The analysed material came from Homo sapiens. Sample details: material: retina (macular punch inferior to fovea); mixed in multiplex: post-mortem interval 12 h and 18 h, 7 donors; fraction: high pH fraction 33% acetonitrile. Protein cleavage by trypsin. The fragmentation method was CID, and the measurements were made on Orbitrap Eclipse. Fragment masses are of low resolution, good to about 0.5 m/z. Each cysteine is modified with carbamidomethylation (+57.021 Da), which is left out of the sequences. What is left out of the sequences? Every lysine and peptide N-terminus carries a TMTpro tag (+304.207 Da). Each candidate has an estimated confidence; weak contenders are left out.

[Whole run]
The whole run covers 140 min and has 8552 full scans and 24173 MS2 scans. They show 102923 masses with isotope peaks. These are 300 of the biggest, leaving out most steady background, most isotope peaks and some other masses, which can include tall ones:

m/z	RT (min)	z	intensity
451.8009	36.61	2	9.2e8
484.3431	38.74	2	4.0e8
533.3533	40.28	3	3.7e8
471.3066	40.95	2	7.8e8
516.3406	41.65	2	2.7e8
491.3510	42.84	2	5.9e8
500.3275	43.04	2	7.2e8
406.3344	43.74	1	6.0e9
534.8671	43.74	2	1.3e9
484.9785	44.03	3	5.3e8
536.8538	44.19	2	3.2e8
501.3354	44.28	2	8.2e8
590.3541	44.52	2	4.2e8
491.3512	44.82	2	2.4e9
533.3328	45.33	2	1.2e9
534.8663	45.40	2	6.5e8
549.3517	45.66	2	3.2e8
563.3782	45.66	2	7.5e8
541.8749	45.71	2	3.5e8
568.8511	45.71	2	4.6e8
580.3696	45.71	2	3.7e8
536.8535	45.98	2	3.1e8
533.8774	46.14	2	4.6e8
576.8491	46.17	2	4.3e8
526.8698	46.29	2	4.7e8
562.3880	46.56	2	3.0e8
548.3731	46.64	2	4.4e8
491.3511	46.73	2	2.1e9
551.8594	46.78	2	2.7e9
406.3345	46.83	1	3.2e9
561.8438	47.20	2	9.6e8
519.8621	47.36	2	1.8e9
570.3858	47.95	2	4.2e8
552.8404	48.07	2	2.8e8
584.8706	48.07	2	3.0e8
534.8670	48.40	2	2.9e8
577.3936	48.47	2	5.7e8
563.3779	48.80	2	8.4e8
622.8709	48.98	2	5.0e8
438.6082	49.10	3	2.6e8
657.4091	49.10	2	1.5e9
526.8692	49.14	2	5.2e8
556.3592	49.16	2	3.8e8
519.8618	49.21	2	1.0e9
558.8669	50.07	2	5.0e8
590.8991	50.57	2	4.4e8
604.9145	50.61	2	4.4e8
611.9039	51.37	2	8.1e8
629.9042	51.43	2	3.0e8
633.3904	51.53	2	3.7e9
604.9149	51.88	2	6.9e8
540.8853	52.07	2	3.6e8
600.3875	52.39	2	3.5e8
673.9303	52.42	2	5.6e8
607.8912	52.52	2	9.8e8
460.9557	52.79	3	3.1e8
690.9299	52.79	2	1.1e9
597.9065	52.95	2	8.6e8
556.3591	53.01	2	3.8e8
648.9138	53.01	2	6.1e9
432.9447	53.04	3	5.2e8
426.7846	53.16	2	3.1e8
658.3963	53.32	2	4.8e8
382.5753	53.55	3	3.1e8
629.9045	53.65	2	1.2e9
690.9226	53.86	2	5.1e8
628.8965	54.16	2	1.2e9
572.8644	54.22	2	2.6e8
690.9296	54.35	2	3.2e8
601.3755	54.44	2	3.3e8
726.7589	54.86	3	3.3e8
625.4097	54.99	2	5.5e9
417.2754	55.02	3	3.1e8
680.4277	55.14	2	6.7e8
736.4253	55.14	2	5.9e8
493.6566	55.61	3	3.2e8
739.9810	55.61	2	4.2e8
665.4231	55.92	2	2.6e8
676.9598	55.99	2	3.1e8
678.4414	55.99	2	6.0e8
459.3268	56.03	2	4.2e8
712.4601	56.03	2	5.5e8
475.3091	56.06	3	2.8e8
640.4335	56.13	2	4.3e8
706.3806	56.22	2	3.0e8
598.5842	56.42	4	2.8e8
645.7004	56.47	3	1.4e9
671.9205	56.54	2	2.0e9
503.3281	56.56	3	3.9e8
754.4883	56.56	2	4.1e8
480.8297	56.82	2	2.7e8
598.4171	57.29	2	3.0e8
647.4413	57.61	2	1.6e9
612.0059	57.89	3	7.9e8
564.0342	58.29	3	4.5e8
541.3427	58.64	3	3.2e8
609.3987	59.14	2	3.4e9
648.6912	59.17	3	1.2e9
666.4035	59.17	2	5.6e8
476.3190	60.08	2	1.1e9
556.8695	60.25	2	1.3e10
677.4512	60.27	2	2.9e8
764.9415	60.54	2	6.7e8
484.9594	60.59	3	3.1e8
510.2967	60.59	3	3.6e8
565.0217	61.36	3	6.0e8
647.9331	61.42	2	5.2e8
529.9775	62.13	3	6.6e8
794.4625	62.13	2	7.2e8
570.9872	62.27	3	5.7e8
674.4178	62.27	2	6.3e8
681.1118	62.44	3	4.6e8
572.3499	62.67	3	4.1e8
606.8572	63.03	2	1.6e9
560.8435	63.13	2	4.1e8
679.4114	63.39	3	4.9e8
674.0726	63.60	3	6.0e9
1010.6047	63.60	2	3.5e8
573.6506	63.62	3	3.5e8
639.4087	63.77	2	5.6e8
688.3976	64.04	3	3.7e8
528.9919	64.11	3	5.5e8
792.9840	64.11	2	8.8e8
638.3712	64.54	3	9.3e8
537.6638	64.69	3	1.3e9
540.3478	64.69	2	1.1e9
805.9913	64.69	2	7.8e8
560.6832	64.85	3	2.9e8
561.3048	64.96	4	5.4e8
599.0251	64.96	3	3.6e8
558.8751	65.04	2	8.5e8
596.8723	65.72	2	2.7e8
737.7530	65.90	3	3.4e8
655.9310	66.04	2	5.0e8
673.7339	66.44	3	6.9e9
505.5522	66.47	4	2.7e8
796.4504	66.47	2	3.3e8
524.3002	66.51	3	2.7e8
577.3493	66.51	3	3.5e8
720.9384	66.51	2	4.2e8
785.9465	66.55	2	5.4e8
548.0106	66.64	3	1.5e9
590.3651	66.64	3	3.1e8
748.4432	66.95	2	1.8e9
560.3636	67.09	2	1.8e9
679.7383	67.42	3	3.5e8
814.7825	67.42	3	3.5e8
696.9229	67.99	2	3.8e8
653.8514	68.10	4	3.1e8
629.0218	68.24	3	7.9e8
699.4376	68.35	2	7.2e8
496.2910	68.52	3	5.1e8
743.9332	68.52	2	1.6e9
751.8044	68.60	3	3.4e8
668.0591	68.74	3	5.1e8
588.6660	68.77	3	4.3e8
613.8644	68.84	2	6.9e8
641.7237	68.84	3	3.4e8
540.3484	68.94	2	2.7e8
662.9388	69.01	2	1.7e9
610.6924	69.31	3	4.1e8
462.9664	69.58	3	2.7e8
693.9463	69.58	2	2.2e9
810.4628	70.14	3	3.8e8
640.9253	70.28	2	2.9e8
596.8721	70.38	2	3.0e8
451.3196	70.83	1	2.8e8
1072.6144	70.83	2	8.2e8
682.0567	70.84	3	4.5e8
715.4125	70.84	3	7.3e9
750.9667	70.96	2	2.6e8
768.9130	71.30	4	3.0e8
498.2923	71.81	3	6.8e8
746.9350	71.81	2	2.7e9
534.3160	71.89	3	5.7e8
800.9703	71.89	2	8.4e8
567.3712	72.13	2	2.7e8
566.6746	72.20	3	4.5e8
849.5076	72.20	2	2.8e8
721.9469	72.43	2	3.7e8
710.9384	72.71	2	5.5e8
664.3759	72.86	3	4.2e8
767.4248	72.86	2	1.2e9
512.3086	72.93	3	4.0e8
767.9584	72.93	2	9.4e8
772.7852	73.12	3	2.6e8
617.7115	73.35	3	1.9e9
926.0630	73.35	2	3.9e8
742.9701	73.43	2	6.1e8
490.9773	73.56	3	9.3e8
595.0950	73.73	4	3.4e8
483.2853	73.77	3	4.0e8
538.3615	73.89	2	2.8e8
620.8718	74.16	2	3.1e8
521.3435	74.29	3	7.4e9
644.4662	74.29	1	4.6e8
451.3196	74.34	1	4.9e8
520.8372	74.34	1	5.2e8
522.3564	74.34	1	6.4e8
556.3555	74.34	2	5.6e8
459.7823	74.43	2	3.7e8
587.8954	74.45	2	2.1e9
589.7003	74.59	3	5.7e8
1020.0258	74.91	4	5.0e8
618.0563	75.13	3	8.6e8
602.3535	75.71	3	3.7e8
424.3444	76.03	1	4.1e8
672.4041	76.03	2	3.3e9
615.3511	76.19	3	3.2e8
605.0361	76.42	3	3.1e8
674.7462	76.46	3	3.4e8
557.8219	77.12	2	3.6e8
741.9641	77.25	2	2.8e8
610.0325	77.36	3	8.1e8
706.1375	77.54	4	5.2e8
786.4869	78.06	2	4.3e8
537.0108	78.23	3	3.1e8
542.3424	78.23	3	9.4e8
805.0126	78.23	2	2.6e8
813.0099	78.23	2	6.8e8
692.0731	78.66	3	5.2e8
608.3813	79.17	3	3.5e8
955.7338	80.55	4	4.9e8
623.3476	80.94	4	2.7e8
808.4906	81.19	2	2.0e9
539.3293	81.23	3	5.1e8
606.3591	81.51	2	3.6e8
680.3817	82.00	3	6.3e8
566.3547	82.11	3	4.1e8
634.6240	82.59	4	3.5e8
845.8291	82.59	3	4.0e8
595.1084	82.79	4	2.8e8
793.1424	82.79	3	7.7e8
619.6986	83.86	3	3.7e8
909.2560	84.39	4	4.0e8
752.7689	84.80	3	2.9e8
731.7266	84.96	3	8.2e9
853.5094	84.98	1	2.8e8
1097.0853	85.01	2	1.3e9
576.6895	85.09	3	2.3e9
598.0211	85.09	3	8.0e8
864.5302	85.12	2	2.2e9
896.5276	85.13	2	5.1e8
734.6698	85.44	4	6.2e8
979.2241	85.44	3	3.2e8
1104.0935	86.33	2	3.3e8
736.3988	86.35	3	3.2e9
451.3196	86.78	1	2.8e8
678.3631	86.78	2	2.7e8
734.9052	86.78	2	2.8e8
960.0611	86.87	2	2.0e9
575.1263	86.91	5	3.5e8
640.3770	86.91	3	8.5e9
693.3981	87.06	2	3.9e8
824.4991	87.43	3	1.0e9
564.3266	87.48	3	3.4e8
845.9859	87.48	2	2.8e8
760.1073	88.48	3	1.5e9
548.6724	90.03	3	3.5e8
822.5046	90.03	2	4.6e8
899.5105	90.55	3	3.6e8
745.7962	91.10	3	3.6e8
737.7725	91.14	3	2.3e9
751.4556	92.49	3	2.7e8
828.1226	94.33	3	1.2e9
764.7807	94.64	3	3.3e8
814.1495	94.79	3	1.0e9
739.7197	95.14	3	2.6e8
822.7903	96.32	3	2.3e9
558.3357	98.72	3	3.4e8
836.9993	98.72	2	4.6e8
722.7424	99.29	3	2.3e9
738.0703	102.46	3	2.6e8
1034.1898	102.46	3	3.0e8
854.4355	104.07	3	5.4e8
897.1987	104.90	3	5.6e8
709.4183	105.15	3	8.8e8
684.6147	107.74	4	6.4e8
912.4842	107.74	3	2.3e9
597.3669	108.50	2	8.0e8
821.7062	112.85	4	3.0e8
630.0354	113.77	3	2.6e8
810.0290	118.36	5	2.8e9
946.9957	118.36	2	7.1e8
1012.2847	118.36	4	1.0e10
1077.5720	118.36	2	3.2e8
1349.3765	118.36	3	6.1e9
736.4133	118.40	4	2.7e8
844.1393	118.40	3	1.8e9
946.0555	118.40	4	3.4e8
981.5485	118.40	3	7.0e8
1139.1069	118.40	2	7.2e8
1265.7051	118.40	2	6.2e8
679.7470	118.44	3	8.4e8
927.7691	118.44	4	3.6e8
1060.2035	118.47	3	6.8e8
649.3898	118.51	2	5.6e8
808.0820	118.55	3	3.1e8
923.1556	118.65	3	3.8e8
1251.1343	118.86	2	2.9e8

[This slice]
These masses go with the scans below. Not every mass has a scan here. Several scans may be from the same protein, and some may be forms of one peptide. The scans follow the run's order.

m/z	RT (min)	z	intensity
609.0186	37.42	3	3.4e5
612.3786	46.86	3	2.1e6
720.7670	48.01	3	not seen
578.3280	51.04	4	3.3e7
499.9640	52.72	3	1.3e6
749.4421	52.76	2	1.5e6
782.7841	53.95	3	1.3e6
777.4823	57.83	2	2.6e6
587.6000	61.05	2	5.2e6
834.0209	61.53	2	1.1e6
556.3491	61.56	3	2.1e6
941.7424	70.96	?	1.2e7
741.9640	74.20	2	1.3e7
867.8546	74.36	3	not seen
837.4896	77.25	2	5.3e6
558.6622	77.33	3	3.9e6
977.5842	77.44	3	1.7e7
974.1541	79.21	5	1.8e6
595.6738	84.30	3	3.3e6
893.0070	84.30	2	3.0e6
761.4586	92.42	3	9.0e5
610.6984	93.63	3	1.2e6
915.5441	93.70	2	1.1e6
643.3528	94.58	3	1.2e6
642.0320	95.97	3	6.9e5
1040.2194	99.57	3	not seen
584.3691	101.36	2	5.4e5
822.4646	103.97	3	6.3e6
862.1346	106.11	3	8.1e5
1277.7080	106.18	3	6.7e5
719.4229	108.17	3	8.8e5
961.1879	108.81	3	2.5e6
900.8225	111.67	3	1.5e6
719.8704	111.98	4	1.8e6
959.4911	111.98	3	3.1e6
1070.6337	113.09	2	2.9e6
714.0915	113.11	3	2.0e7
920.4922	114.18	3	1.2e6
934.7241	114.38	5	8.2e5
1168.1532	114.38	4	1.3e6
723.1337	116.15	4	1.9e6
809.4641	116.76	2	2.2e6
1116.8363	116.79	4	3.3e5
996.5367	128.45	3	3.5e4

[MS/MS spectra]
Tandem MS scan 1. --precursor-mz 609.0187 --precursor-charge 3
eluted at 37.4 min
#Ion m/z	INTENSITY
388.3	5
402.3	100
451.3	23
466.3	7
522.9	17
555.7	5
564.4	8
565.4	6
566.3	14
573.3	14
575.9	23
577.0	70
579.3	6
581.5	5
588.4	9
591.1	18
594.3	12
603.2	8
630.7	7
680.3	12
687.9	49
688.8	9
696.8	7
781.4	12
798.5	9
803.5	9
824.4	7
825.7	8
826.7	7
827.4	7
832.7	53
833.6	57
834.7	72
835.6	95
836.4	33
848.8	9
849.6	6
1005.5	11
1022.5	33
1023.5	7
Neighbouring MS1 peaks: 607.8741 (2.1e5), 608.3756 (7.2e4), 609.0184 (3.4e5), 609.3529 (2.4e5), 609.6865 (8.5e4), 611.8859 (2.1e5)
Putative peptide: RQVDQLTNDK (secure, 99%)
Peak labels: 451.3 [y1], 566.3 [y2], 680.3 [y3], 781.4 [y4], 1022.5 [y6], 803.5 [b4], 402.3 [b4²⁺], 466.3 [b5²⁺], 522.9 [b6²⁺], 573.3 [b7²⁺], 687.9 [b9²⁺], 1005.5 [y6-NH3], 564.4 [b7-H2O²⁺], 603.2 [precursor-H2O³⁺], 1023.5 [y6 13C]

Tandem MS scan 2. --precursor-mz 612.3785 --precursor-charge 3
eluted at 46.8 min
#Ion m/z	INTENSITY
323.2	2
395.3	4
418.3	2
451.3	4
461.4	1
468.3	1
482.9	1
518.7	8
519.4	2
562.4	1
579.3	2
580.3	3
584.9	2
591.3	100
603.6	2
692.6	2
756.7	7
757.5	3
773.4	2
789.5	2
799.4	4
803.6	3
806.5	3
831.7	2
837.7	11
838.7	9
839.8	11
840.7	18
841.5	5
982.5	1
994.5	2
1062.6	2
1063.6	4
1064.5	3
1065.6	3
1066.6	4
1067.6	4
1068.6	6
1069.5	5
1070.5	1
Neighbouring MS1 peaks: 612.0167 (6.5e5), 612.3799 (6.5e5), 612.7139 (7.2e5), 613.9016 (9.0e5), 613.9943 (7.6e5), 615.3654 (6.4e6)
Putative peptide: KLADSNFK (probable, 90%)
Peak labels: 451.3 [y1], 799.4 [y4], 518.7 [b4²⁺], 580.3 [y2-H2O]

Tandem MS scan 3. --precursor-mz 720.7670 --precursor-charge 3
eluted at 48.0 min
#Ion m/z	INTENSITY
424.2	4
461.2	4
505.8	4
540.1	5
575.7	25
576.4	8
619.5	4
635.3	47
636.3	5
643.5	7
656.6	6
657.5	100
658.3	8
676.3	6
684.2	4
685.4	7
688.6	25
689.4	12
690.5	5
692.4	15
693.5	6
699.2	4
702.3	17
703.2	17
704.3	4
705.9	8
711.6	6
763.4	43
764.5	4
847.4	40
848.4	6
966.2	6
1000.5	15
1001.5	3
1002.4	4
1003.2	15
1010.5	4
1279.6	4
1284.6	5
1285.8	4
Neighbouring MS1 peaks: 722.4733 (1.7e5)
Putative peptide: KLASAAYPDPSK (secure, 99%)
Peak labels: 635.3 [y3], 847.4 [y5], 424.2 [y5²⁺], 1010.5 [y6], 505.8 [y6²⁺], 575.7 [b6²⁺], 657.5 [b7²⁺], 705.9 [b8²⁺], 763.4 [b9²⁺], 636.3 [y3 13C], 848.4 [y5 13C]

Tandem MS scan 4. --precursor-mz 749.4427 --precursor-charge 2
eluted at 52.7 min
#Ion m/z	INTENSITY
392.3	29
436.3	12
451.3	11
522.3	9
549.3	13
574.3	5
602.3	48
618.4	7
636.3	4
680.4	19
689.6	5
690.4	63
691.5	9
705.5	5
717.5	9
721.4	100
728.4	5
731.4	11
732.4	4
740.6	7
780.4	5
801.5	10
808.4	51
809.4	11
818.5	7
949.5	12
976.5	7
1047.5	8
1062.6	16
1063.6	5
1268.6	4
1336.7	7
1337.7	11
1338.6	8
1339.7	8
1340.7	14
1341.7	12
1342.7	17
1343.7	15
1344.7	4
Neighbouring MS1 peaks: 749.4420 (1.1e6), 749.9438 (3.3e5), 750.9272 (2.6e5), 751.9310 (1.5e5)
Putative peptide: MLMQPAAK (secure, 99%)
Peak labels: 451.3 [y1], 522.3 [y2], 690.4 [y4], 818.5 [y5], 949.5 [y6], 1062.6 [y7], 436.3 [b1], 549.3 [b2], 680.4 [b3], 808.4 [b4], 976.5 [b6], 1047.5 [b7], 801.5 [y5-NH3], 780.4 [a4], 740.6 [precursor-H2O²⁺], 691.5 [y4 13C], 809.4 [b4 13C], 1063.6 [y7 13C]

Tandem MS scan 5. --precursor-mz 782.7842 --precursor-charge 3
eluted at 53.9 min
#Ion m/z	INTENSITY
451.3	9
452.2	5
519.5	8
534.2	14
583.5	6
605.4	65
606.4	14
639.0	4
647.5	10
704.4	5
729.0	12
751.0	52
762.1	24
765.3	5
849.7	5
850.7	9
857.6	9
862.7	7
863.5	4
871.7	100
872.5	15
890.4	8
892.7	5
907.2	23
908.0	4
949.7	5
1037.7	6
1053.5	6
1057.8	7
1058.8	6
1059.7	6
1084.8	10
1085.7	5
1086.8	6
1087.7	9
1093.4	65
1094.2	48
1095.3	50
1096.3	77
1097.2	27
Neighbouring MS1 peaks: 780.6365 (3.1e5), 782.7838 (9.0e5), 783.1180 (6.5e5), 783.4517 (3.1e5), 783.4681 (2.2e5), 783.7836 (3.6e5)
Putative peptide: NDLGWYQQKPGK (secure, 99%)
Peak labels: 451.3 [y1], 605.4 [y3], 1037.7 [y4], 519.5 [y4²⁺], 583.5 [y5²⁺], 647.5 [y6²⁺], 729.0 [y7²⁺], 850.7 [y9²⁺], 907.2 [y10²⁺], 534.2 [b2], 704.4 [b4], 890.4 [b5], 1053.5 [b6], 871.7 [b9²⁺], 606.4 [y3 13C]

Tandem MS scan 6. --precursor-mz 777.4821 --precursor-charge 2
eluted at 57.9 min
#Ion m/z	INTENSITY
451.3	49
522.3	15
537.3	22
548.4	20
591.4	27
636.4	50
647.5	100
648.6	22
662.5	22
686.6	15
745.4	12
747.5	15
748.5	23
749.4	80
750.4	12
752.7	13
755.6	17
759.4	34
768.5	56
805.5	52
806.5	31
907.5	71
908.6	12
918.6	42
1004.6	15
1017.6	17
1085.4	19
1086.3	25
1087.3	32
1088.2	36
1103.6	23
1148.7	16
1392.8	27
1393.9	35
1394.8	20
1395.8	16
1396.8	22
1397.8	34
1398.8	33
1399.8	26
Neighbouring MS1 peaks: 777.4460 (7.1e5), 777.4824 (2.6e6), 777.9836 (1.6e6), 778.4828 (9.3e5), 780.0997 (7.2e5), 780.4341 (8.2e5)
Putative peptide: TMVLGTPVK (secure, 99%)
Peak labels: 451.3 [y1], 647.5 [y3], 748.5 [y4], 805.5 [y5], 918.6 [y6], 1017.6 [y7], 1148.7 [y8], 537.3 [b2], 636.4 [b3], 749.4 [b4], 907.5 [b6], 1004.6 [b7], 1103.6 [b8], 768.5 [precursor-H2O²⁺], 648.6 [y3 13C], 750.4 [b4 13C], 908.6 [b6 13C]

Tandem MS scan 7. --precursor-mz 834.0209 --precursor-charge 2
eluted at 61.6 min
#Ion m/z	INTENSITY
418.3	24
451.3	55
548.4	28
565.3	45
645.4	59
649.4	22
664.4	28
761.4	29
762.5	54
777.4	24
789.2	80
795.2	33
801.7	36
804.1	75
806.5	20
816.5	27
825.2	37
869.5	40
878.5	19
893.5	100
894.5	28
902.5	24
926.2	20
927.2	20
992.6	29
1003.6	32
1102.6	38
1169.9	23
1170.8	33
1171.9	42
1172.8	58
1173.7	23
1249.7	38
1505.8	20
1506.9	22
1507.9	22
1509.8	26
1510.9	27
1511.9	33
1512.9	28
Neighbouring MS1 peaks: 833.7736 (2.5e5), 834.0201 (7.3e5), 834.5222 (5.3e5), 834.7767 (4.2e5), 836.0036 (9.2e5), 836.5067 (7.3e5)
Putative peptide: IASVNTLVNK (secure, 99%)
Peak labels: 451.3 [y1], 565.3 [y2], 664.4 [y3], 777.4 [y4], 878.5 [y5], 992.6 [y6], 1249.7 [y9], 418.3 [b1], 1003.6 [b7], 1102.6 [b8], 548.4 [a3 or y2-NH3], 825.2 [precursor-H2O²⁺]

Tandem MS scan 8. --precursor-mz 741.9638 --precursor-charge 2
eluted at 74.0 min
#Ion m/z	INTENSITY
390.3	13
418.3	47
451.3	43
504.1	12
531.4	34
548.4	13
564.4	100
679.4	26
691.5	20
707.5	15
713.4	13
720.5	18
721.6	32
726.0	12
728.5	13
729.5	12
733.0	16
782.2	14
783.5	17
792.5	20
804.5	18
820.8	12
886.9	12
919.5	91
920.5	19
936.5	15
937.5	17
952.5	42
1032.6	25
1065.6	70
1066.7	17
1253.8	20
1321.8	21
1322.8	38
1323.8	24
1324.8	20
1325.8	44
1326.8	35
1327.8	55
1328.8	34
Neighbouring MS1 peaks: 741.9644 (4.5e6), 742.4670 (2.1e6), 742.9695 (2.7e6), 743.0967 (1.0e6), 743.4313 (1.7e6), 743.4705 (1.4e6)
Putative peptide: IICLDLK (secure, 99%)
Peak labels: 451.3 [y1], 564.4 [y2], 679.4 [y3], 792.5 [y4], 952.5 [y5], 1065.6 [y6], 418.3 [b1], 531.4 [b2], 691.5 [b3], 804.5 [b4], 919.5 [b5], 1032.6 [b6], 390.3 [a1], 733.0 [precursor-H2O²⁺], 920.5 [b5 13C], 1066.7 [y6 13C]

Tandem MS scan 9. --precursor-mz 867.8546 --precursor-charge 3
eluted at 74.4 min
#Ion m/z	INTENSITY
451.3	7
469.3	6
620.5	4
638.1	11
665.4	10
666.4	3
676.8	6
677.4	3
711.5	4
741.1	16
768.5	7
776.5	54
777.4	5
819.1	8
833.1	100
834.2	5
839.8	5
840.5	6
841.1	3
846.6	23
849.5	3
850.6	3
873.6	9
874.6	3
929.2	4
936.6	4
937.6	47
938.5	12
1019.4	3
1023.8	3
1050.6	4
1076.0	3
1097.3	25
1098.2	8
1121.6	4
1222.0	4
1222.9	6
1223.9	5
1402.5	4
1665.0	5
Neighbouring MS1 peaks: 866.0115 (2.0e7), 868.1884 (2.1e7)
Putative peptide: LKPEYLQALPEM(ox)LK (secure, 99%)
Peak labels: 451.3 [y1], 711.5 [y3], 840.5 [y4], 937.6 [y5], 469.3 [y5²⁺], 1050.6 [y6], 1121.6 [y7], 850.6 [b2], 620.5 [b5²⁺], 741.1 [b7²⁺], 776.5 [b8²⁺], 1665.0 [b9], 833.1 [b9²⁺], 1019.4 [b12²⁺], 938.5 [y5 13C]

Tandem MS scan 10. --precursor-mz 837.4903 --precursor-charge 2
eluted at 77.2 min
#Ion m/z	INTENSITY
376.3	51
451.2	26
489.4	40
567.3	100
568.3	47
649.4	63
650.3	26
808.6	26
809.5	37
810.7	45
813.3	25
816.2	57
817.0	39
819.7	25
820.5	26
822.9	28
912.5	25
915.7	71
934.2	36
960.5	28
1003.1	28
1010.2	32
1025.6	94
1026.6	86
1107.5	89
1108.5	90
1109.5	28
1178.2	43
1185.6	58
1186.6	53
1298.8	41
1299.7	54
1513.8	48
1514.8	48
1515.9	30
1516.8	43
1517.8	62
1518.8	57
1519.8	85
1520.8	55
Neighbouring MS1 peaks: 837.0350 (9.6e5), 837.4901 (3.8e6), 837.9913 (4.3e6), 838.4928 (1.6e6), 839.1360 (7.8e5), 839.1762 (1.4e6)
Putative peptide: ALCPTIFPVVPR (probable, 90%)
Peak labels: 567.3 [y5], 1025.6 [y9], 1185.6 [y10], 1298.8 [y11], 376.3 [b1], 489.4 [b2], 649.4 [b3], 960.5 [b6], 1107.5 [b7], 568.3 [y5 13C], 650.3 [b3 13C], 1186.6 [y10 13C]

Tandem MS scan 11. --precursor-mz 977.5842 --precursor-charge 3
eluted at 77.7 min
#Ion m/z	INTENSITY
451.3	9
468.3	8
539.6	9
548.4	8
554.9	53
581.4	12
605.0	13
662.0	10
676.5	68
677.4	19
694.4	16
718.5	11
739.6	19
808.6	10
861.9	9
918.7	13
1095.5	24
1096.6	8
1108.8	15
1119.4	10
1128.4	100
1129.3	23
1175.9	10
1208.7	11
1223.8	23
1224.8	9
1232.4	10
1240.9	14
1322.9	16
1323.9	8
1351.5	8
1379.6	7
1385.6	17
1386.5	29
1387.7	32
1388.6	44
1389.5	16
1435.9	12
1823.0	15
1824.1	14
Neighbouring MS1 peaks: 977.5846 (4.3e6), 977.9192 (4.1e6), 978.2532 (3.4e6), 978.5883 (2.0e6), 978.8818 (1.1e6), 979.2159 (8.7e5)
Putative peptide: YIINTADISTVIVDKPQK (secure, 99%)
Peak labels: 451.3 [y1], 676.5 [y3], 1108.8 [y4], 554.9 [y4²⁺], 1223.8 [y5], 1322.9 [y6], 662.0 [y6²⁺], 1435.9 [y7], 718.5 [y7²⁺], 861.9 [y10²⁺], 918.7 [y11²⁺], 1175.9 [y16²⁺], 1232.4 [y17²⁺], 468.3 [b1], 581.4 [b2], 694.4 [b3], 808.6 [b4], 1095.5 [b7], 548.4 [b7²⁺], 1208.7 [b8], 605.0 [b8²⁺], 1823.0 [b14], 1128.4 [b15²⁺], 1240.9 [b17²⁺], 1379.6 [b10-NH3], 739.6 [b11-H2O²⁺], 1119.4 [y15²⁺ or b15-H2O²⁺], 677.4 [y3 13C], 1096.6 [b7 13C], 1224.8 [y5 13C], 1323.9 [y6 13C], 1824.1 [b14 13C]

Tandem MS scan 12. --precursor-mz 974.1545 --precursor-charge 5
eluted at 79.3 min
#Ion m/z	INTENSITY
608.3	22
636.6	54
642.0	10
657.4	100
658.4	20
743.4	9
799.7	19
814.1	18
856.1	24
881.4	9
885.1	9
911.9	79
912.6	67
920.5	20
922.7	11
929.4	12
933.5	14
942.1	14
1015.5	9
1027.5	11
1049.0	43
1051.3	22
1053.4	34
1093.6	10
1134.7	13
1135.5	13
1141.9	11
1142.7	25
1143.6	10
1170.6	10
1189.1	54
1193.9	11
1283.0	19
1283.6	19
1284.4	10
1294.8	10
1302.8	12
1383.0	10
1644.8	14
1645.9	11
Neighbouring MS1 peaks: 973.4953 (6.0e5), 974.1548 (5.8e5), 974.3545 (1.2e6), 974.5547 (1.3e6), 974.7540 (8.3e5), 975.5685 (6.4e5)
Putative peptide: APALPPPPSVAPSTGAAQWTVPTVSGSLTPQPTQPPPKPK via the M+1 peak (probable, 90%)
Peak labels: 636.6 [y6²⁺], 799.7 [y9²⁺], 911.9 [y11²⁺], 1134.7 [y16²⁺], 922.7 [y21³⁺], 1189.1 [y29³⁺], 657.4 [b4], 1302.8 [b11], 1644.8 [b15], 920.5 [a7], 1027.5 [b8-H2O or y23³⁺], 1051.3 [y24³⁺ or b19²⁺], 658.4 [b4 13C], 1645.9 [b15 13C]

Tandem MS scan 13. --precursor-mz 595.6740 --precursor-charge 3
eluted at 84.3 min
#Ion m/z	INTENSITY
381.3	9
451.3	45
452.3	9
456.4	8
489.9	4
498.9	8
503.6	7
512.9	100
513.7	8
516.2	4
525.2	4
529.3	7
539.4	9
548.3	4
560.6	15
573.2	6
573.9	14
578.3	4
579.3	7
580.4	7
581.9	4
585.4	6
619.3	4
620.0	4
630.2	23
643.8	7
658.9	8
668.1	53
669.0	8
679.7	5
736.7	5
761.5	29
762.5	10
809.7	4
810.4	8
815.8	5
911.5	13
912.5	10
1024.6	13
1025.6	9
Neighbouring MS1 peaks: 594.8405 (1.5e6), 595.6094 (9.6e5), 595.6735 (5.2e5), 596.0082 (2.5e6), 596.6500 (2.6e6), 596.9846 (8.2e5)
Putative peptide: SFSLGDIYFK (secure, 99%)
Peak labels: 451.3 [y1], 761.5 [y3], 381.3 [y3²⁺], 539.4 [b2], 911.5 [b6], 456.4 [b6²⁺], 1024.6 [b7], 512.9 [b7²⁺], 668.1 [b9²⁺], 585.4 [b8-H2O²⁺], 658.9 [b9-H2O²⁺], 452.3 [y1 13C], 762.5 [y3 13C], 912.5 [b6 13C], 1025.6 [b7 13C]

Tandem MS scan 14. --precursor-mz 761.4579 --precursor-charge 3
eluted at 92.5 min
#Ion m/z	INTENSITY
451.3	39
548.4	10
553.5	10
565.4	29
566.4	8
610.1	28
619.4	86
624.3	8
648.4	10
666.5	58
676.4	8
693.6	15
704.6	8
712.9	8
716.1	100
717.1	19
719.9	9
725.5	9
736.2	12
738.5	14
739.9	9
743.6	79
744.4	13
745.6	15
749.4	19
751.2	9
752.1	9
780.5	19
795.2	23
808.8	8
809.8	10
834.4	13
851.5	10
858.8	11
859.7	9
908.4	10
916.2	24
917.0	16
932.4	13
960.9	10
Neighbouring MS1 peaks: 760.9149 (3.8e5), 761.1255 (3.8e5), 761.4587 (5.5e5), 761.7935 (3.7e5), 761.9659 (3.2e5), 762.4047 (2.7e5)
Putative peptide: VTASESLLLLVASQNK via the M+1 peak (probable, 90%)
Peak labels: 451.3 [y1], 565.4 [y2], 780.5 [y4], 851.5 [y5], 745.6 [y11²⁺], 553.5 [b8²⁺], 610.1 [b9²⁺], 666.5 [b10²⁺], 716.1 [b11²⁺], 795.2 [b13²⁺], 916.2 [b15²⁺], 676.4 [y3-NH3], 834.4 [y5-NH3], 548.4 [a3 or y2-NH3], 566.4 [y2 13C]

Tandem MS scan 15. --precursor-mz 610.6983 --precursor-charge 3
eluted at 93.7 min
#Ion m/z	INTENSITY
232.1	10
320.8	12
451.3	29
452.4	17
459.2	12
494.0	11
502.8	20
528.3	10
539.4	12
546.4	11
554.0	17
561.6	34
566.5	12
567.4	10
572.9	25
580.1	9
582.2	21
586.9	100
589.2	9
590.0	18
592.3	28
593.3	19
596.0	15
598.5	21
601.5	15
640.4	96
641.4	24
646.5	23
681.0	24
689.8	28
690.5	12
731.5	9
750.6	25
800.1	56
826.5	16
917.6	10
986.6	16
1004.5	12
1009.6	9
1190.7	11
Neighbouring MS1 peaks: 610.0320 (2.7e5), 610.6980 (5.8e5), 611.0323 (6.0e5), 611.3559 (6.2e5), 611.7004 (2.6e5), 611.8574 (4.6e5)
Putative peptide: VLTLGESWPVLVGR (probable, 90%)
Peak labels: 232.1 [y2], 640.4 [y6], 320.8 [y6²⁺], 826.5 [y7], 731.5 [b4], 917.6 [b6], 1004.5 [b7], 502.8 [b7²⁺], 1190.7 [b8], 596.0 [b8²⁺], 750.6 [b11²⁺], 800.1 [b12²⁺], 986.6 [b7-H2O], 494.0 [b7-H2O²⁺], 586.9 [b8-H2O²⁺], 641.4 [y6 13C]

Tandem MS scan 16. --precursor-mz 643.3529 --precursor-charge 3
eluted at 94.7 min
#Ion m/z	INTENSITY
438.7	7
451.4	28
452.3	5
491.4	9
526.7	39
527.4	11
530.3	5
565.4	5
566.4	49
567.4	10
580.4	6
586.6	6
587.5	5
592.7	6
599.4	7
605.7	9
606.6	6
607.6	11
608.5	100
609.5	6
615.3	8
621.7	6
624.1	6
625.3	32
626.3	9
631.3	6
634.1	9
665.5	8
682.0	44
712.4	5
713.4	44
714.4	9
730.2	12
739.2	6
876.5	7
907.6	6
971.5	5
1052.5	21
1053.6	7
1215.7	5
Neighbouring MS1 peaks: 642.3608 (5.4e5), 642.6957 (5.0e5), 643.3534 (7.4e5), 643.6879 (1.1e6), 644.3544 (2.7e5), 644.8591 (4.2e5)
Putative peptide: LYWVDAYFDK (probable, 90%)
Peak labels: 451.4 [y1], 566.4 [y2], 713.4 [y3], 876.5 [y4], 438.7 [y4²⁺], 491.4 [b5²⁺], 1052.5 [b6], 526.7 [b6²⁺], 1215.7 [b7], 608.5 [b7²⁺], 682.0 [b8²⁺], 665.5 [y8-H2O²⁺], 599.4 [b7-H2O²⁺], 452.3 [y1 13C], 567.4 [y2 13C], 714.4 [y3 13C], 1053.6 [b6 13C]

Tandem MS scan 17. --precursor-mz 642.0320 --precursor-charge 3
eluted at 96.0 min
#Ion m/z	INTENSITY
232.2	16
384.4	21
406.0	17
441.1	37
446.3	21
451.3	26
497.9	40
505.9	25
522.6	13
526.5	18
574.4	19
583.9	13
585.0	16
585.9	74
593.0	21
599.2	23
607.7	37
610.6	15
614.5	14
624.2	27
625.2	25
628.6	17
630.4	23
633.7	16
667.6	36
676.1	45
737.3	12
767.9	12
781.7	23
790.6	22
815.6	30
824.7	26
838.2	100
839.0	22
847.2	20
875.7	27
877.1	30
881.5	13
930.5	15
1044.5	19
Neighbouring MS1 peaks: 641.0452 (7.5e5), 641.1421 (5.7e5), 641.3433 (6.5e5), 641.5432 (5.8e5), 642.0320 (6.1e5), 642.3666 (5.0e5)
Putative peptide: GYTLAALGDLAQTLGR (probable, 90%)
Peak labels: 232.2 [y2], 446.3 [y4], 574.4 [y5], 930.5 [y9], 522.6 [y10²⁺], 881.5 [b6], 497.9 [b7²⁺], 526.5 [b8²⁺], 583.9 [b9²⁺], 676.1 [b11²⁺], 790.6 [b13²⁺], 847.2 [b14²⁺], 875.7 [b15²⁺], 838.2 [b14-H2O²⁺], 781.7 [b13-H2O²⁺ or y15²⁺]

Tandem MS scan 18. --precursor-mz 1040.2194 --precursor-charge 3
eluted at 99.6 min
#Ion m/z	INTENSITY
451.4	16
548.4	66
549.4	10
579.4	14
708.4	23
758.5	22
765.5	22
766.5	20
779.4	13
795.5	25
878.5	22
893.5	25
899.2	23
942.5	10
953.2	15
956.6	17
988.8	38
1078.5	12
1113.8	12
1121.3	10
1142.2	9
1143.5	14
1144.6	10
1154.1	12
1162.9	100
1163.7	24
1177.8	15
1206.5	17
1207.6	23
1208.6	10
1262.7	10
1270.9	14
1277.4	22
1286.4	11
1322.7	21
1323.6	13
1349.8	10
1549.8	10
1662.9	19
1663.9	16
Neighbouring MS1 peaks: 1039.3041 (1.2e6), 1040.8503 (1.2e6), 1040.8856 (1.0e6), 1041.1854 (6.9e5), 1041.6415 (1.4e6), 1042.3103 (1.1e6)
Putative peptide: LINLPEDYSSLINQASNFSCPK (secure, 99%)
Peak labels: 451.4 [y1], 548.4 [y2], 708.4 [y3], 795.5 [y4], 942.5 [y5], 1143.5 [y7], 758.5 [b4], 1262.7 [b8], 1349.8 [b9], 1549.8 [b11], 1662.9 [b12], 953.2 [b14²⁺], 988.8 [b15²⁺], 1162.9 [b18²⁺], 1206.5 [b19²⁺], 1286.4 [b20²⁺], 1277.4 [b20-H2O²⁺], 956.6 [a6], 549.4 [y2 13C], 1144.6 [y7 13C], 1663.9 [b12 13C]

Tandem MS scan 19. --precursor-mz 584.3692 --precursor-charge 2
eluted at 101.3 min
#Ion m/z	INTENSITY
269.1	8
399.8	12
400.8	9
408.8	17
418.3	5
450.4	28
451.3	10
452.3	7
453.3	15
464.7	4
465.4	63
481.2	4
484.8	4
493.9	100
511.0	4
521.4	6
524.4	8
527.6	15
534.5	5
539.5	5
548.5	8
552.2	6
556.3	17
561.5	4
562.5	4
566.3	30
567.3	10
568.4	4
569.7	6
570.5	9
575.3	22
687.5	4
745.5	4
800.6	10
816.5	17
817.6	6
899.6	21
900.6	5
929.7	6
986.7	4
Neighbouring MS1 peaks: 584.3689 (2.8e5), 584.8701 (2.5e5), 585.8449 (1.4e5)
Putative peptide: LLLTAIGY (probable, 90%)
Peak labels: 524.4 [y5], 418.3 [b1], 745.5 [b4], 816.5 [b5], 929.7 [b6], 986.7 [b7], 575.3 [precursor-H2O²⁺], 817.6 [b5 13C]

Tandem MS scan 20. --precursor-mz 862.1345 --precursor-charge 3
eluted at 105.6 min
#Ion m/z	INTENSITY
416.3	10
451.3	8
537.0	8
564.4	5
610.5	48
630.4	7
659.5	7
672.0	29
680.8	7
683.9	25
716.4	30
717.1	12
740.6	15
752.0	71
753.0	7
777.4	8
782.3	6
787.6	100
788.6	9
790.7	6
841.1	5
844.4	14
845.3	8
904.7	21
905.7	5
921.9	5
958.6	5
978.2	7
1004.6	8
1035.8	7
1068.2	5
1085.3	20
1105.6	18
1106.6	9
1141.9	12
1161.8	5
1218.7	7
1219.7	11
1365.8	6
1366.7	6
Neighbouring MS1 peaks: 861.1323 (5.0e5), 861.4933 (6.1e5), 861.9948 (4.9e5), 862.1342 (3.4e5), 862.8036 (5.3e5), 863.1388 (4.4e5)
Putative peptide: GVAALQNNFFITNLM(ox)DVLQR (secure, 99%)
Peak labels: 416.3 [y3], 630.4 [y5], 777.4 [y6], 1004.6 [y8], 1105.6 [y9], 1218.7 [y10], 1365.8 [y11], 716.4 [b5], 844.4 [b6], 958.6 [b7], 537.0 [b8²⁺], 1219.7 [b9], 1366.7 [b10], 740.6 [b11²⁺], 904.7 [b14²⁺], 978.2 [b15²⁺], 1035.8 [b16²⁺], 1085.3 [b17²⁺], 1141.9 [b18²⁺], 845.3 [b6 13C], 1106.6 [y9 13C]

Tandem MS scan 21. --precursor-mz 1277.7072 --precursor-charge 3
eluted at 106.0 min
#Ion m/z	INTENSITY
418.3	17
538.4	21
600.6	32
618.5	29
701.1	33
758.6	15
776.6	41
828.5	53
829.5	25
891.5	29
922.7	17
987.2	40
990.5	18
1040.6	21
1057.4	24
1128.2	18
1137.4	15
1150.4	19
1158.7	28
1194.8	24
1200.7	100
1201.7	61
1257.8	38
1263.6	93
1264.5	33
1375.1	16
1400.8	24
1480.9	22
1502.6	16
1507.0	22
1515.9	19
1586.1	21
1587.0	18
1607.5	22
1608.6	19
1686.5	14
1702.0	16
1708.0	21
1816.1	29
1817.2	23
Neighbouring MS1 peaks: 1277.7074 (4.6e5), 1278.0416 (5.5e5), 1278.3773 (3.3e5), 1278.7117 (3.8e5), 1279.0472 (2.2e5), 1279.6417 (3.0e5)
Putative peptide: ISLPLPN(deam)FSSLNLRETNLDSLPLVDTHSK via the M+1 peak (favoured, 75%); ISLPLPNFSSLN(deam)LRETNLDSLPLVDTHSK via the M+1 peak (outside chance, 5%); ISLPLPNFSSLNLRETN(deam)LDSLPLVDTHSK via the M+1 peak (outside chance, 5%)
Peak labels for the leading candidate: 538.4 [y2], 776.6 [y4], 891.5 [y5], 990.5 [y6], 1200.7 [y8], 1400.8 [y10], 701.1 [y10²⁺], 1515.9 [y11], 758.6 [y11²⁺], 922.7 [y14²⁺], 987.2 [y15²⁺], 418.3 [b1], 618.5 [b3], 828.5 [b5], 1040.6 [b7], 1702.0 [b13], 1257.8 [b9-NH3], 829.5 [b5 13C], 1201.7 [y8 13C]

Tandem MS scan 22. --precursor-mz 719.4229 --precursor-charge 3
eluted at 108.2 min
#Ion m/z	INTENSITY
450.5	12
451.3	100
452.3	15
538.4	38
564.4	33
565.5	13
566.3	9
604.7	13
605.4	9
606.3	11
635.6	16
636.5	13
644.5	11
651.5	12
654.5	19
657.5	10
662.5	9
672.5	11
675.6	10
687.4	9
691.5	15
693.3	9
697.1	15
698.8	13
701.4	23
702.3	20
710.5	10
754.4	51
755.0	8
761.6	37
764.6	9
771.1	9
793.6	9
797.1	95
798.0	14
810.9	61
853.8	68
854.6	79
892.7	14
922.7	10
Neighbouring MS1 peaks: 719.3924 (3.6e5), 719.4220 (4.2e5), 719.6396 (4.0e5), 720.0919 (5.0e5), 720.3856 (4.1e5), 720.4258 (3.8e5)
Putative peptide: LIILM(ox)DPFEEALK (probable, 90%)
Peak labels: 451.3 [y1], 564.4 [y2], 635.6 [y3], 764.6 [y4], 644.5 [b3], 697.1 [b9²⁺], 761.6 [b10²⁺], 797.1 [b11²⁺], 853.8 [b12²⁺], 452.3 [y1 13C], 565.5 [y2 13C]

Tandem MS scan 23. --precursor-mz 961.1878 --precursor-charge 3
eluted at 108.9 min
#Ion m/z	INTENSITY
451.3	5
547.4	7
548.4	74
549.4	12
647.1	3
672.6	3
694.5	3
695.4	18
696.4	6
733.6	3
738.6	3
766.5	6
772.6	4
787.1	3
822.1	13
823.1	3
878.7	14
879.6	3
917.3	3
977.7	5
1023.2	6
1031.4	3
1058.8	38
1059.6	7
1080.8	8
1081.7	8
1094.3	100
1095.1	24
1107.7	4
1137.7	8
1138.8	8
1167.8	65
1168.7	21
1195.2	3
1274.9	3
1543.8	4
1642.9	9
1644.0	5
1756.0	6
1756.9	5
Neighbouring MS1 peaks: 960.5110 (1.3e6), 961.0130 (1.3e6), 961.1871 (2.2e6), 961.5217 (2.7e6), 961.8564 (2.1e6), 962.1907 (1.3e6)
Putative peptide: YIIEQGVCYLVLCEAAFPK (secure, 99%)
Peak labels: 451.3 [y1], 548.4 [y2], 695.4 [y3], 766.5 [y4], 694.5 [b3], 1107.7 [b7], 1543.8 [b10], 772.6 [b10²⁺], 1642.9 [b11], 822.1 [b11²⁺], 1756.0 [b12], 878.7 [b12²⁺], 1023.2 [b14²⁺], 1058.8 [b15²⁺], 1094.3 [b16²⁺], 1167.8 [b17²⁺], 549.4 [y2 13C], 696.4 [y3 13C], 1644.0 [b11 13C]

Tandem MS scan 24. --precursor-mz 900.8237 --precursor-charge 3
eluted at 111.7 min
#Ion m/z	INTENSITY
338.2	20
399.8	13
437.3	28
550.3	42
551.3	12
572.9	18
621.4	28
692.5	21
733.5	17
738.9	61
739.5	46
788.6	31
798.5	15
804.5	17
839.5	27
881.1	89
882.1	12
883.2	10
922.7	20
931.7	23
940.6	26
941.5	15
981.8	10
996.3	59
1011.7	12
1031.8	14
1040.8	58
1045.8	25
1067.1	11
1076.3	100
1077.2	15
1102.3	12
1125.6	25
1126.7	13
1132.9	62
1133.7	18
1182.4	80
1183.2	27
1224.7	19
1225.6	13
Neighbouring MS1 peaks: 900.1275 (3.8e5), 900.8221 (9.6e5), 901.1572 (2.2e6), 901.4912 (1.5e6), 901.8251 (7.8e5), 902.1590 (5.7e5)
Putative peptide: TDIVAGSTIDQAVNATFAALVYR (secure, 99%)
Peak labels: 338.2 [y2], 437.3 [y3], 550.3 [y4], 621.4 [y5], 692.5 [y6], 839.5 [y7], 940.6 [y8], 1011.7 [y9], 1125.6 [y10], 1224.7 [y11], 733.5 [b4], 804.5 [b5], 738.9 [b12²⁺], 788.6 [b13²⁺], 881.1 [b15²⁺], 931.7 [b16²⁺], 1040.8 [b18²⁺], 1076.3 [b19²⁺], 1132.9 [b20²⁺], 1182.4 [b21²⁺], 996.3 [b17-H2O²⁺], 1067.1 [b19-H2O²⁺], 551.3 [y4 13C], 941.5 [y8 13C], 1126.7 [y10 13C], 1225.6 [y11 13C]

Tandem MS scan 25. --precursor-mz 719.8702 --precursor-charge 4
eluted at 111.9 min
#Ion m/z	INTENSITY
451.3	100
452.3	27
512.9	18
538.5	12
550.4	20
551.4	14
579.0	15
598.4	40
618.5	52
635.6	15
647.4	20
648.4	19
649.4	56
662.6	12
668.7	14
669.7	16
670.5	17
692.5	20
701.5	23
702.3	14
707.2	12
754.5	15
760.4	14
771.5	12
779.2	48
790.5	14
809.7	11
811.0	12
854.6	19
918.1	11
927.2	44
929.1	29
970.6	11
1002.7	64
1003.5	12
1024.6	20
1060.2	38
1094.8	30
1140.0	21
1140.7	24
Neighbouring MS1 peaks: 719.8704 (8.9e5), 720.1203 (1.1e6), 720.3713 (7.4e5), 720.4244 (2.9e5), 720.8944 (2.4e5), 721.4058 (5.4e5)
Putative peptide: LAWDFSPEQLDHLFDCFK (secure, 99%)
Peak labels: 451.3 [y1], 598.4 [y2], 927.2 [y12²⁺], 618.5 [y12³⁺], 970.6 [y13²⁺], 790.5 [b4], 1024.6 [b6], 929.1 [b13²⁺], 1002.7 [b14²⁺], 1060.2 [b15²⁺], 1140.0 [b16²⁺], 918.1 [y12-H2O²⁺], 647.4 [a3 or y13³⁺], 452.3 [y1 13C]

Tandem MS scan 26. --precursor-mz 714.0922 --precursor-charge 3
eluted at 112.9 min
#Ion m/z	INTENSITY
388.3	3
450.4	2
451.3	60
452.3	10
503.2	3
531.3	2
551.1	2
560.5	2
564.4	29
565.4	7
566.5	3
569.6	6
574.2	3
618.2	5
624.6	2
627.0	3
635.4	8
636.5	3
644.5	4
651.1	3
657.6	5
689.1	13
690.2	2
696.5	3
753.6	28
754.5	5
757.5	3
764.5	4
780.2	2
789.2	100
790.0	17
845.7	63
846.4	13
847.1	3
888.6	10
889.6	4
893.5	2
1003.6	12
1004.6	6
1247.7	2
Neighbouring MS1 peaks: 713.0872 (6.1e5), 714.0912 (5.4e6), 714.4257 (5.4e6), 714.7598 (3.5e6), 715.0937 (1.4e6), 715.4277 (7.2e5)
Compared with scan 22, the neutral mass is about 15.99 Da lighter. The peaks in common include scan 22's b3, y1, y2, y3 and y4. Moved by the same mass, divided by the ion's charge: scan 22's b9²⁺ to 689.1, b10²⁺ to 753.6, b11²⁺ to 789.2, b12²⁺ to 845.7.
Putative peptide: LIILMDPFEEALK (secure, 99%)
Peak labels: 451.3 [y1], 564.4 [y2], 635.4 [y3], 764.5 [y4], 893.5 [y5], 569.6 [y7²⁺], 627.0 [y8²⁺], 531.3 [b2], 644.5 [b3], 757.5 [b4], 888.6 [b5], 1003.6 [b6], 551.1 [b7²⁺], 1247.7 [b8], 624.6 [b8²⁺], 689.1 [b9²⁺], 753.6 [b10²⁺], 789.2 [b11²⁺], 845.7 [b12²⁺], 452.3 [y1 13C], 565.4 [y2 13C], 636.5 [y3 13C], 889.6 [b5 13C], 1004.6 [b6 13C]

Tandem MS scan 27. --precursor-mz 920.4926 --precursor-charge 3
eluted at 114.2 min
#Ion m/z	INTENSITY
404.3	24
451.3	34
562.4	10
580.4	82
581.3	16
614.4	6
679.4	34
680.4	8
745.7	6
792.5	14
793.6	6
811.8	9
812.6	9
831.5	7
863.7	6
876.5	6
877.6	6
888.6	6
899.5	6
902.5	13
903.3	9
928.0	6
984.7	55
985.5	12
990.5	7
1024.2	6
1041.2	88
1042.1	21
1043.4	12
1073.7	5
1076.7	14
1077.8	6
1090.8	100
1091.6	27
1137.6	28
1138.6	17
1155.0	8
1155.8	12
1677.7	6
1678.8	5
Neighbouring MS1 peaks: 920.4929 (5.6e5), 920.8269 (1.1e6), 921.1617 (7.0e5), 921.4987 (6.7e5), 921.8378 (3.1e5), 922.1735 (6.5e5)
Putative peptide: VPTWSDFPSWAM(ox)ELLVEK (probable, 90%)
Peak labels: 451.3 [y1], 580.4 [y2], 679.4 [y3], 792.5 [y4], 811.8 [y11²⁺], 404.3 [b1], 990.5 [b6], 1137.6 [b7], 863.7 [b12²⁺], 928.0 [b13²⁺], 984.7 [b14²⁺], 1041.2 [b15²⁺], 1090.8 [b16²⁺], 1155.0 [b17²⁺], 562.4 [y2-H2O], 888.6 [y5-NH3], 876.5 [y12-H2O²⁺], 581.3 [y2 13C], 680.4 [y3 13C], 793.6 [y4 13C], 1138.6 [b7 13C]

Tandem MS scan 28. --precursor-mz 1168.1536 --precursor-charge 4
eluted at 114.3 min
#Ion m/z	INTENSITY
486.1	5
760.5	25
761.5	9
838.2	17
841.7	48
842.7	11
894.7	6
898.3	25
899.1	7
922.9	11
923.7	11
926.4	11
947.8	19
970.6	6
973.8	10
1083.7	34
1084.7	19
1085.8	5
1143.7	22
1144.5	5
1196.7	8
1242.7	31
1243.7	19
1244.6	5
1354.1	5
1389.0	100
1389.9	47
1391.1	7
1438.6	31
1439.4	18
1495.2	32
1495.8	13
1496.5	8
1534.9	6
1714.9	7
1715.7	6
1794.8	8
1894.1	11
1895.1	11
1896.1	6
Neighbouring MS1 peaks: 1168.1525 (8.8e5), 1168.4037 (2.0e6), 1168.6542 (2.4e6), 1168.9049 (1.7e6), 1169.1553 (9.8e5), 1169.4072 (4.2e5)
Putative peptide: DINIPLLPMEQLIVPADTTMTLTGLKPDTTYDVK (probable, 90%)
Peak labels: 1242.7 [y8], 838.2 [y9²⁺], 894.7 [y10²⁺], 922.9 [y11²⁺], 973.8 [y12²⁺], 1196.7 [y16²⁺], 1389.0 [y20²⁺], 926.4 [y20³⁺], 1438.6 [y21²⁺], 1495.2 [y22²⁺], 760.5 [b4], 970.6 [b6], 1083.7 [b7], 841.7 [b12²⁺], 898.3 [b13²⁺], 1894.1 [b14], 947.8 [b14²⁺], 1714.9 [b26²⁺], 761.5 [b4 13C], 1084.7 [b7 13C], 1243.7 [y8 13C], 1895.1 [b14 13C]

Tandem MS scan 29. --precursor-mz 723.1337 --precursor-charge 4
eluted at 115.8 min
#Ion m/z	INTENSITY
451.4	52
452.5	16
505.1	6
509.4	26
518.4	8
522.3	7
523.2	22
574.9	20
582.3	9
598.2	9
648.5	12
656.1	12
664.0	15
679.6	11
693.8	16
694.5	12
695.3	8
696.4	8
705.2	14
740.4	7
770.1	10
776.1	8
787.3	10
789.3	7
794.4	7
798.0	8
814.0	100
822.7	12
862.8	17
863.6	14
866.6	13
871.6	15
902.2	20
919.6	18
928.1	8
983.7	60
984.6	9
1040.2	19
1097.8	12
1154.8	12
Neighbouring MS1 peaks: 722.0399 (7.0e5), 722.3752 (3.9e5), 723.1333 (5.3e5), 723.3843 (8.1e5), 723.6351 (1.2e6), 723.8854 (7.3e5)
Putative peptide: AGCEVTILFADLHAYLDNMK (secure, 99%)
Peak labels: 451.4 [y1], 582.3 [y2], 871.6 [y12²⁺], 928.1 [y13²⁺], 866.6 [b13²⁺], 902.2 [b14²⁺], 983.7 [b15²⁺], 1040.2 [b16²⁺], 1097.8 [b17²⁺], 1154.8 [b18²⁺], 794.4 [y4-NH3], 648.5 [y8²⁺ or b9²⁺], 814.0 [y18-H2O³⁺ or b19³⁺], 452.5 [y1 13C]

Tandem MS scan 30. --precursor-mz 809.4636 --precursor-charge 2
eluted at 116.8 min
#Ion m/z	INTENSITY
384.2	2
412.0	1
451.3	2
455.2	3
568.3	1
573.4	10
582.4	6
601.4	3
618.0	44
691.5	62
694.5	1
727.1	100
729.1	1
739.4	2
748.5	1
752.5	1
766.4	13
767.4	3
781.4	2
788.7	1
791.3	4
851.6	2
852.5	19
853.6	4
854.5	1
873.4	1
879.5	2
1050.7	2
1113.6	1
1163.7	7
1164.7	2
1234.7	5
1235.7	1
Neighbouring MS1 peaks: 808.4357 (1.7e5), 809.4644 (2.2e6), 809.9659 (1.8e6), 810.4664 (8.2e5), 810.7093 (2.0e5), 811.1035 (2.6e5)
Putative peptide: TVYALPTIAFAF (probable, 90%)
Peak labels: 384.2 [y3], 455.2 [y4], 568.3 [y5], 766.4 [y7], 739.4 [b4], 852.5 [b5], 1163.7 [b8], 1234.7 [b9], 748.5 [y7-H2O], 767.4 [y7 13C], 853.6 [b5 13C], 1164.7 [b8 13C], 1235.7 [b9 13C]

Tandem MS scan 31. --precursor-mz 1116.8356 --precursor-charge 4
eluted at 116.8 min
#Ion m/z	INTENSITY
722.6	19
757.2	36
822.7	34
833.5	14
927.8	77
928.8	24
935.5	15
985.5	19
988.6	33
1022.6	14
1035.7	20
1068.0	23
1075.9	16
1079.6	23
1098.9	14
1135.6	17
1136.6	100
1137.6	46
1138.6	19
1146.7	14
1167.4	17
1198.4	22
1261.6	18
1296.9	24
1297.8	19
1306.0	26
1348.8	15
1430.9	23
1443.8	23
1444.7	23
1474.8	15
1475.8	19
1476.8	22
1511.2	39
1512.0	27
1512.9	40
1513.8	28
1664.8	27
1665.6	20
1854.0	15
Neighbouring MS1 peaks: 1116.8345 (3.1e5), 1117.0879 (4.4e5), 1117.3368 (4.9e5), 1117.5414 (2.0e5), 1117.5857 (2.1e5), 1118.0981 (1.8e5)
Putative peptide: MQSSINGNPPLPNPFGDPNLSQPIMPIQQNVADILFVR via the M+1 peak (uncertain, 50%); another sequence or form (uncertain, 50%)
Peak labels: 833.5 [y7], 1512.9 [y13], 757.2 [y13²⁺], 822.7 [y14²⁺], 1854.0 [y16], 927.8 [y16²⁺], 1511.2 [y27²⁺], 1664.8 [y30²⁺], 1022.6 [b7], 1136.6 [b8], 1443.8 [b11], 722.6 [b11²⁺], 1198.4 [b20²⁺], 1306.0 [b22²⁺], 1296.9 [b22-H2O²⁺], 1137.6 [b8 13C], 1444.7 [b11 13C], 1513.8 [y13 13C]

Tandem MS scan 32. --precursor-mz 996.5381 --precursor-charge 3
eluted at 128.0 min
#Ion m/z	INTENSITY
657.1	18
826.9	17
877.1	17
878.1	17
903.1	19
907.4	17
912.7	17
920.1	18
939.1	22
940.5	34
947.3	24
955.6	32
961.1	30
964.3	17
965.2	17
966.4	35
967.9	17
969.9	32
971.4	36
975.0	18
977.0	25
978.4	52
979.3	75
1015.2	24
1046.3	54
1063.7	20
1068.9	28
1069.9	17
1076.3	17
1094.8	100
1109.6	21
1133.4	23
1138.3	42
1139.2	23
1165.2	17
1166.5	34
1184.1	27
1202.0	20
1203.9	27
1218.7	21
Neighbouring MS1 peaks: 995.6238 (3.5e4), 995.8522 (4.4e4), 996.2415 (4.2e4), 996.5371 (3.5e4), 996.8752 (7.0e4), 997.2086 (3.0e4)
Putative peptide: not identified

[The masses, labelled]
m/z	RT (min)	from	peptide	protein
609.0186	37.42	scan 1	RQVDQLTNDK	VIM
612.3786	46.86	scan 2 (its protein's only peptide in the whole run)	KLADSNFK	PROM1 (rests on one peptide)
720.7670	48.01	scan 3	KLASAAYPDPSK	YARS1
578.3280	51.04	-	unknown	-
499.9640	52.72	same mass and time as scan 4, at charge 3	MLMQPAAK	LANCL2
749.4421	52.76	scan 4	MLMQPAAK	LANCL2
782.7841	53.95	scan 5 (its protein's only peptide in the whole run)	NDLGWYQQKPGK	IGKV1-6 (or a close relative) (rests on one peptide)
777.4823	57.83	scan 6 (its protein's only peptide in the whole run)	TMVLGTPVK	CDHR1 (rests on one peptide)
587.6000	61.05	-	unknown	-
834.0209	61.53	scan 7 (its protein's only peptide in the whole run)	IASVNTLVNK	ARFIP1 (rests on one peptide)
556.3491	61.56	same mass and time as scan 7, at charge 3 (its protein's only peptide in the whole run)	IASVNTLVNK	ARFIP1 (rests on one peptide)
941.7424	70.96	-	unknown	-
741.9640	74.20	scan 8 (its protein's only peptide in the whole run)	IICLDLK	UBAC2 (rests on one peptide)
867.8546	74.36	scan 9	LKPEYLQALPEM(ox)LK	GSTM2
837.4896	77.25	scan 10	ALCPTIFPVVPR	ACSL6
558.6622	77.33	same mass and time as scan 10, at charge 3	ALCPTIFPVVPR	ACSL6
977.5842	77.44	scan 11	YIINTADISTVIVDKPQK	ACSL6
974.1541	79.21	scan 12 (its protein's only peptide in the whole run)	APALPPPPSVAPSTGAAQWTVPTVSGSLTPQPTQPPPKPK via the M+1 peak	CDHR1 (rests on one peptide)
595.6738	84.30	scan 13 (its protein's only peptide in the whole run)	SFSLGDIYFK	IGF2R (rests on one peptide)
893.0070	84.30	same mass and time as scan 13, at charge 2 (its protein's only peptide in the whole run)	SFSLGDIYFK	IGF2R (rests on one peptide)
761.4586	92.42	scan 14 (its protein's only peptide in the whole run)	VTASESLLLLVASQNK via the M+1 peak	LRP2 (rests on one peptide)
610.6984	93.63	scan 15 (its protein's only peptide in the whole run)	VLTLGESWPVLVGR	KDM3A (rests on one peptide)
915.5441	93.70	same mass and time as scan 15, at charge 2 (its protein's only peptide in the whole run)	VLTLGESWPVLVGR	KDM3A (rests on one peptide)
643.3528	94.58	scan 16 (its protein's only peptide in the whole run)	LYWVDAYFDK	LRP2 (rests on one peptide)
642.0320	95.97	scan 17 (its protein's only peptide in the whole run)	GYTLAALGDLAQTLGR	ZNHIT2 (rests on one peptide)
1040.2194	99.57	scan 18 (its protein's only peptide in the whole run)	LINLPEDYSSLINQASNFSCPK	UBR2 (rests on one peptide)
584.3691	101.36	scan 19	LLLTAIGY	USP9X (or a close relative)
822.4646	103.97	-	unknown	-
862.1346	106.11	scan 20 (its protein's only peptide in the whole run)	GVAALQNNFFITNLM(ox)DVLQR	TRIM2 (rests on one peptide)
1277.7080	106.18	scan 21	ISLPLPN(deam)FSSLNLRETNLDSLPLVDTHSK via the M+1 peak (uncertain)	VIM
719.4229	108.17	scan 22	LIILM(ox)DPFEEALK	ACSL6
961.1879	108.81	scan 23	YIIEQGVCYLVLCEAAFPK	SEC22B
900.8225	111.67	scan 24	TDIVAGSTIDQAVNATFAALVYR	ZZEF1
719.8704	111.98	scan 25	LAWDFSPEQLDHLFDCFK	USP9X
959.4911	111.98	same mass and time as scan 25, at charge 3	LAWDFSPEQLDHLFDCFK	USP9X
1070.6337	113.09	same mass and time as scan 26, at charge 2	LIILMDPFEEALK	ACSL6
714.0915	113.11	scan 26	LIILMDPFEEALK	ACSL6
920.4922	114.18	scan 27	VPTWSDFPSWAM(ox)ELLVEK	ZFR
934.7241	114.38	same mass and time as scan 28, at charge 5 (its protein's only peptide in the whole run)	DINIPLLPMEQLIVPADTTMTLTGLKPDTTYDVK	PTPRD (rests on one peptide)
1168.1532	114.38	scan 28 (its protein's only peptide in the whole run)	DINIPLLPMEQLIVPADTTMTLTGLKPDTTYDVK	PTPRD (rests on one peptide)
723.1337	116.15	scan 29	AGCEVTILFADLHAYLDNMK	YARS1
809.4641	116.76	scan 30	TVYALPTIAFAF	SLC38A1
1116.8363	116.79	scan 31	MQSSINGNPPLPNPFGDPNLSQPIMPIQQNVADILFVR via the M+1 peak (uncertain)	USP9X, if the peptide is right
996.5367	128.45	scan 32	unknown	-

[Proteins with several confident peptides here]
- Scans 1 and 21: 2 peptides of Vimentin (VIM, P08670). These scans cover residues 159-168 and 411-439 of its 466 residues.
- Scans 3 and 29: 2 peptides of Tyrosine--tRNA ligase, cytoplasmic (YARS1, P54577). These scans cover residues 65-84 and 335-346 of its 528 residues.
- Scans 6 and 12: 2 peptides of Cadherin-related family member 1 (CDHR1, Q96JP9). These scans cover residues 584-592 and 791-830 of its 859 residues.
- Scans 10, 11, 22 and 26: 3 peptides of Long-chain-fatty-acid--CoA ligase 6 (ACSL6, Q9UKU0). These scans cover residues 188-205, 223-235 and 357-368 of its 697 residues.
- Scans 14 and 16: 2 peptides of Low-density lipoprotein receptor-related protein 2 (LRP2, P98164). These scans cover residues 884-893 and 1430-1445 of its 4655 residues.
- Scans 19 and 25: 2 peptides of Ubiquitin carboxyl-terminal hydrolase 9X (USP9X, Q93008). These scans cover residues 456-473 and 1157-1164 of its 2554 residues. 1 of the peptides could also come from a close relative. Scan 31 may belong here too.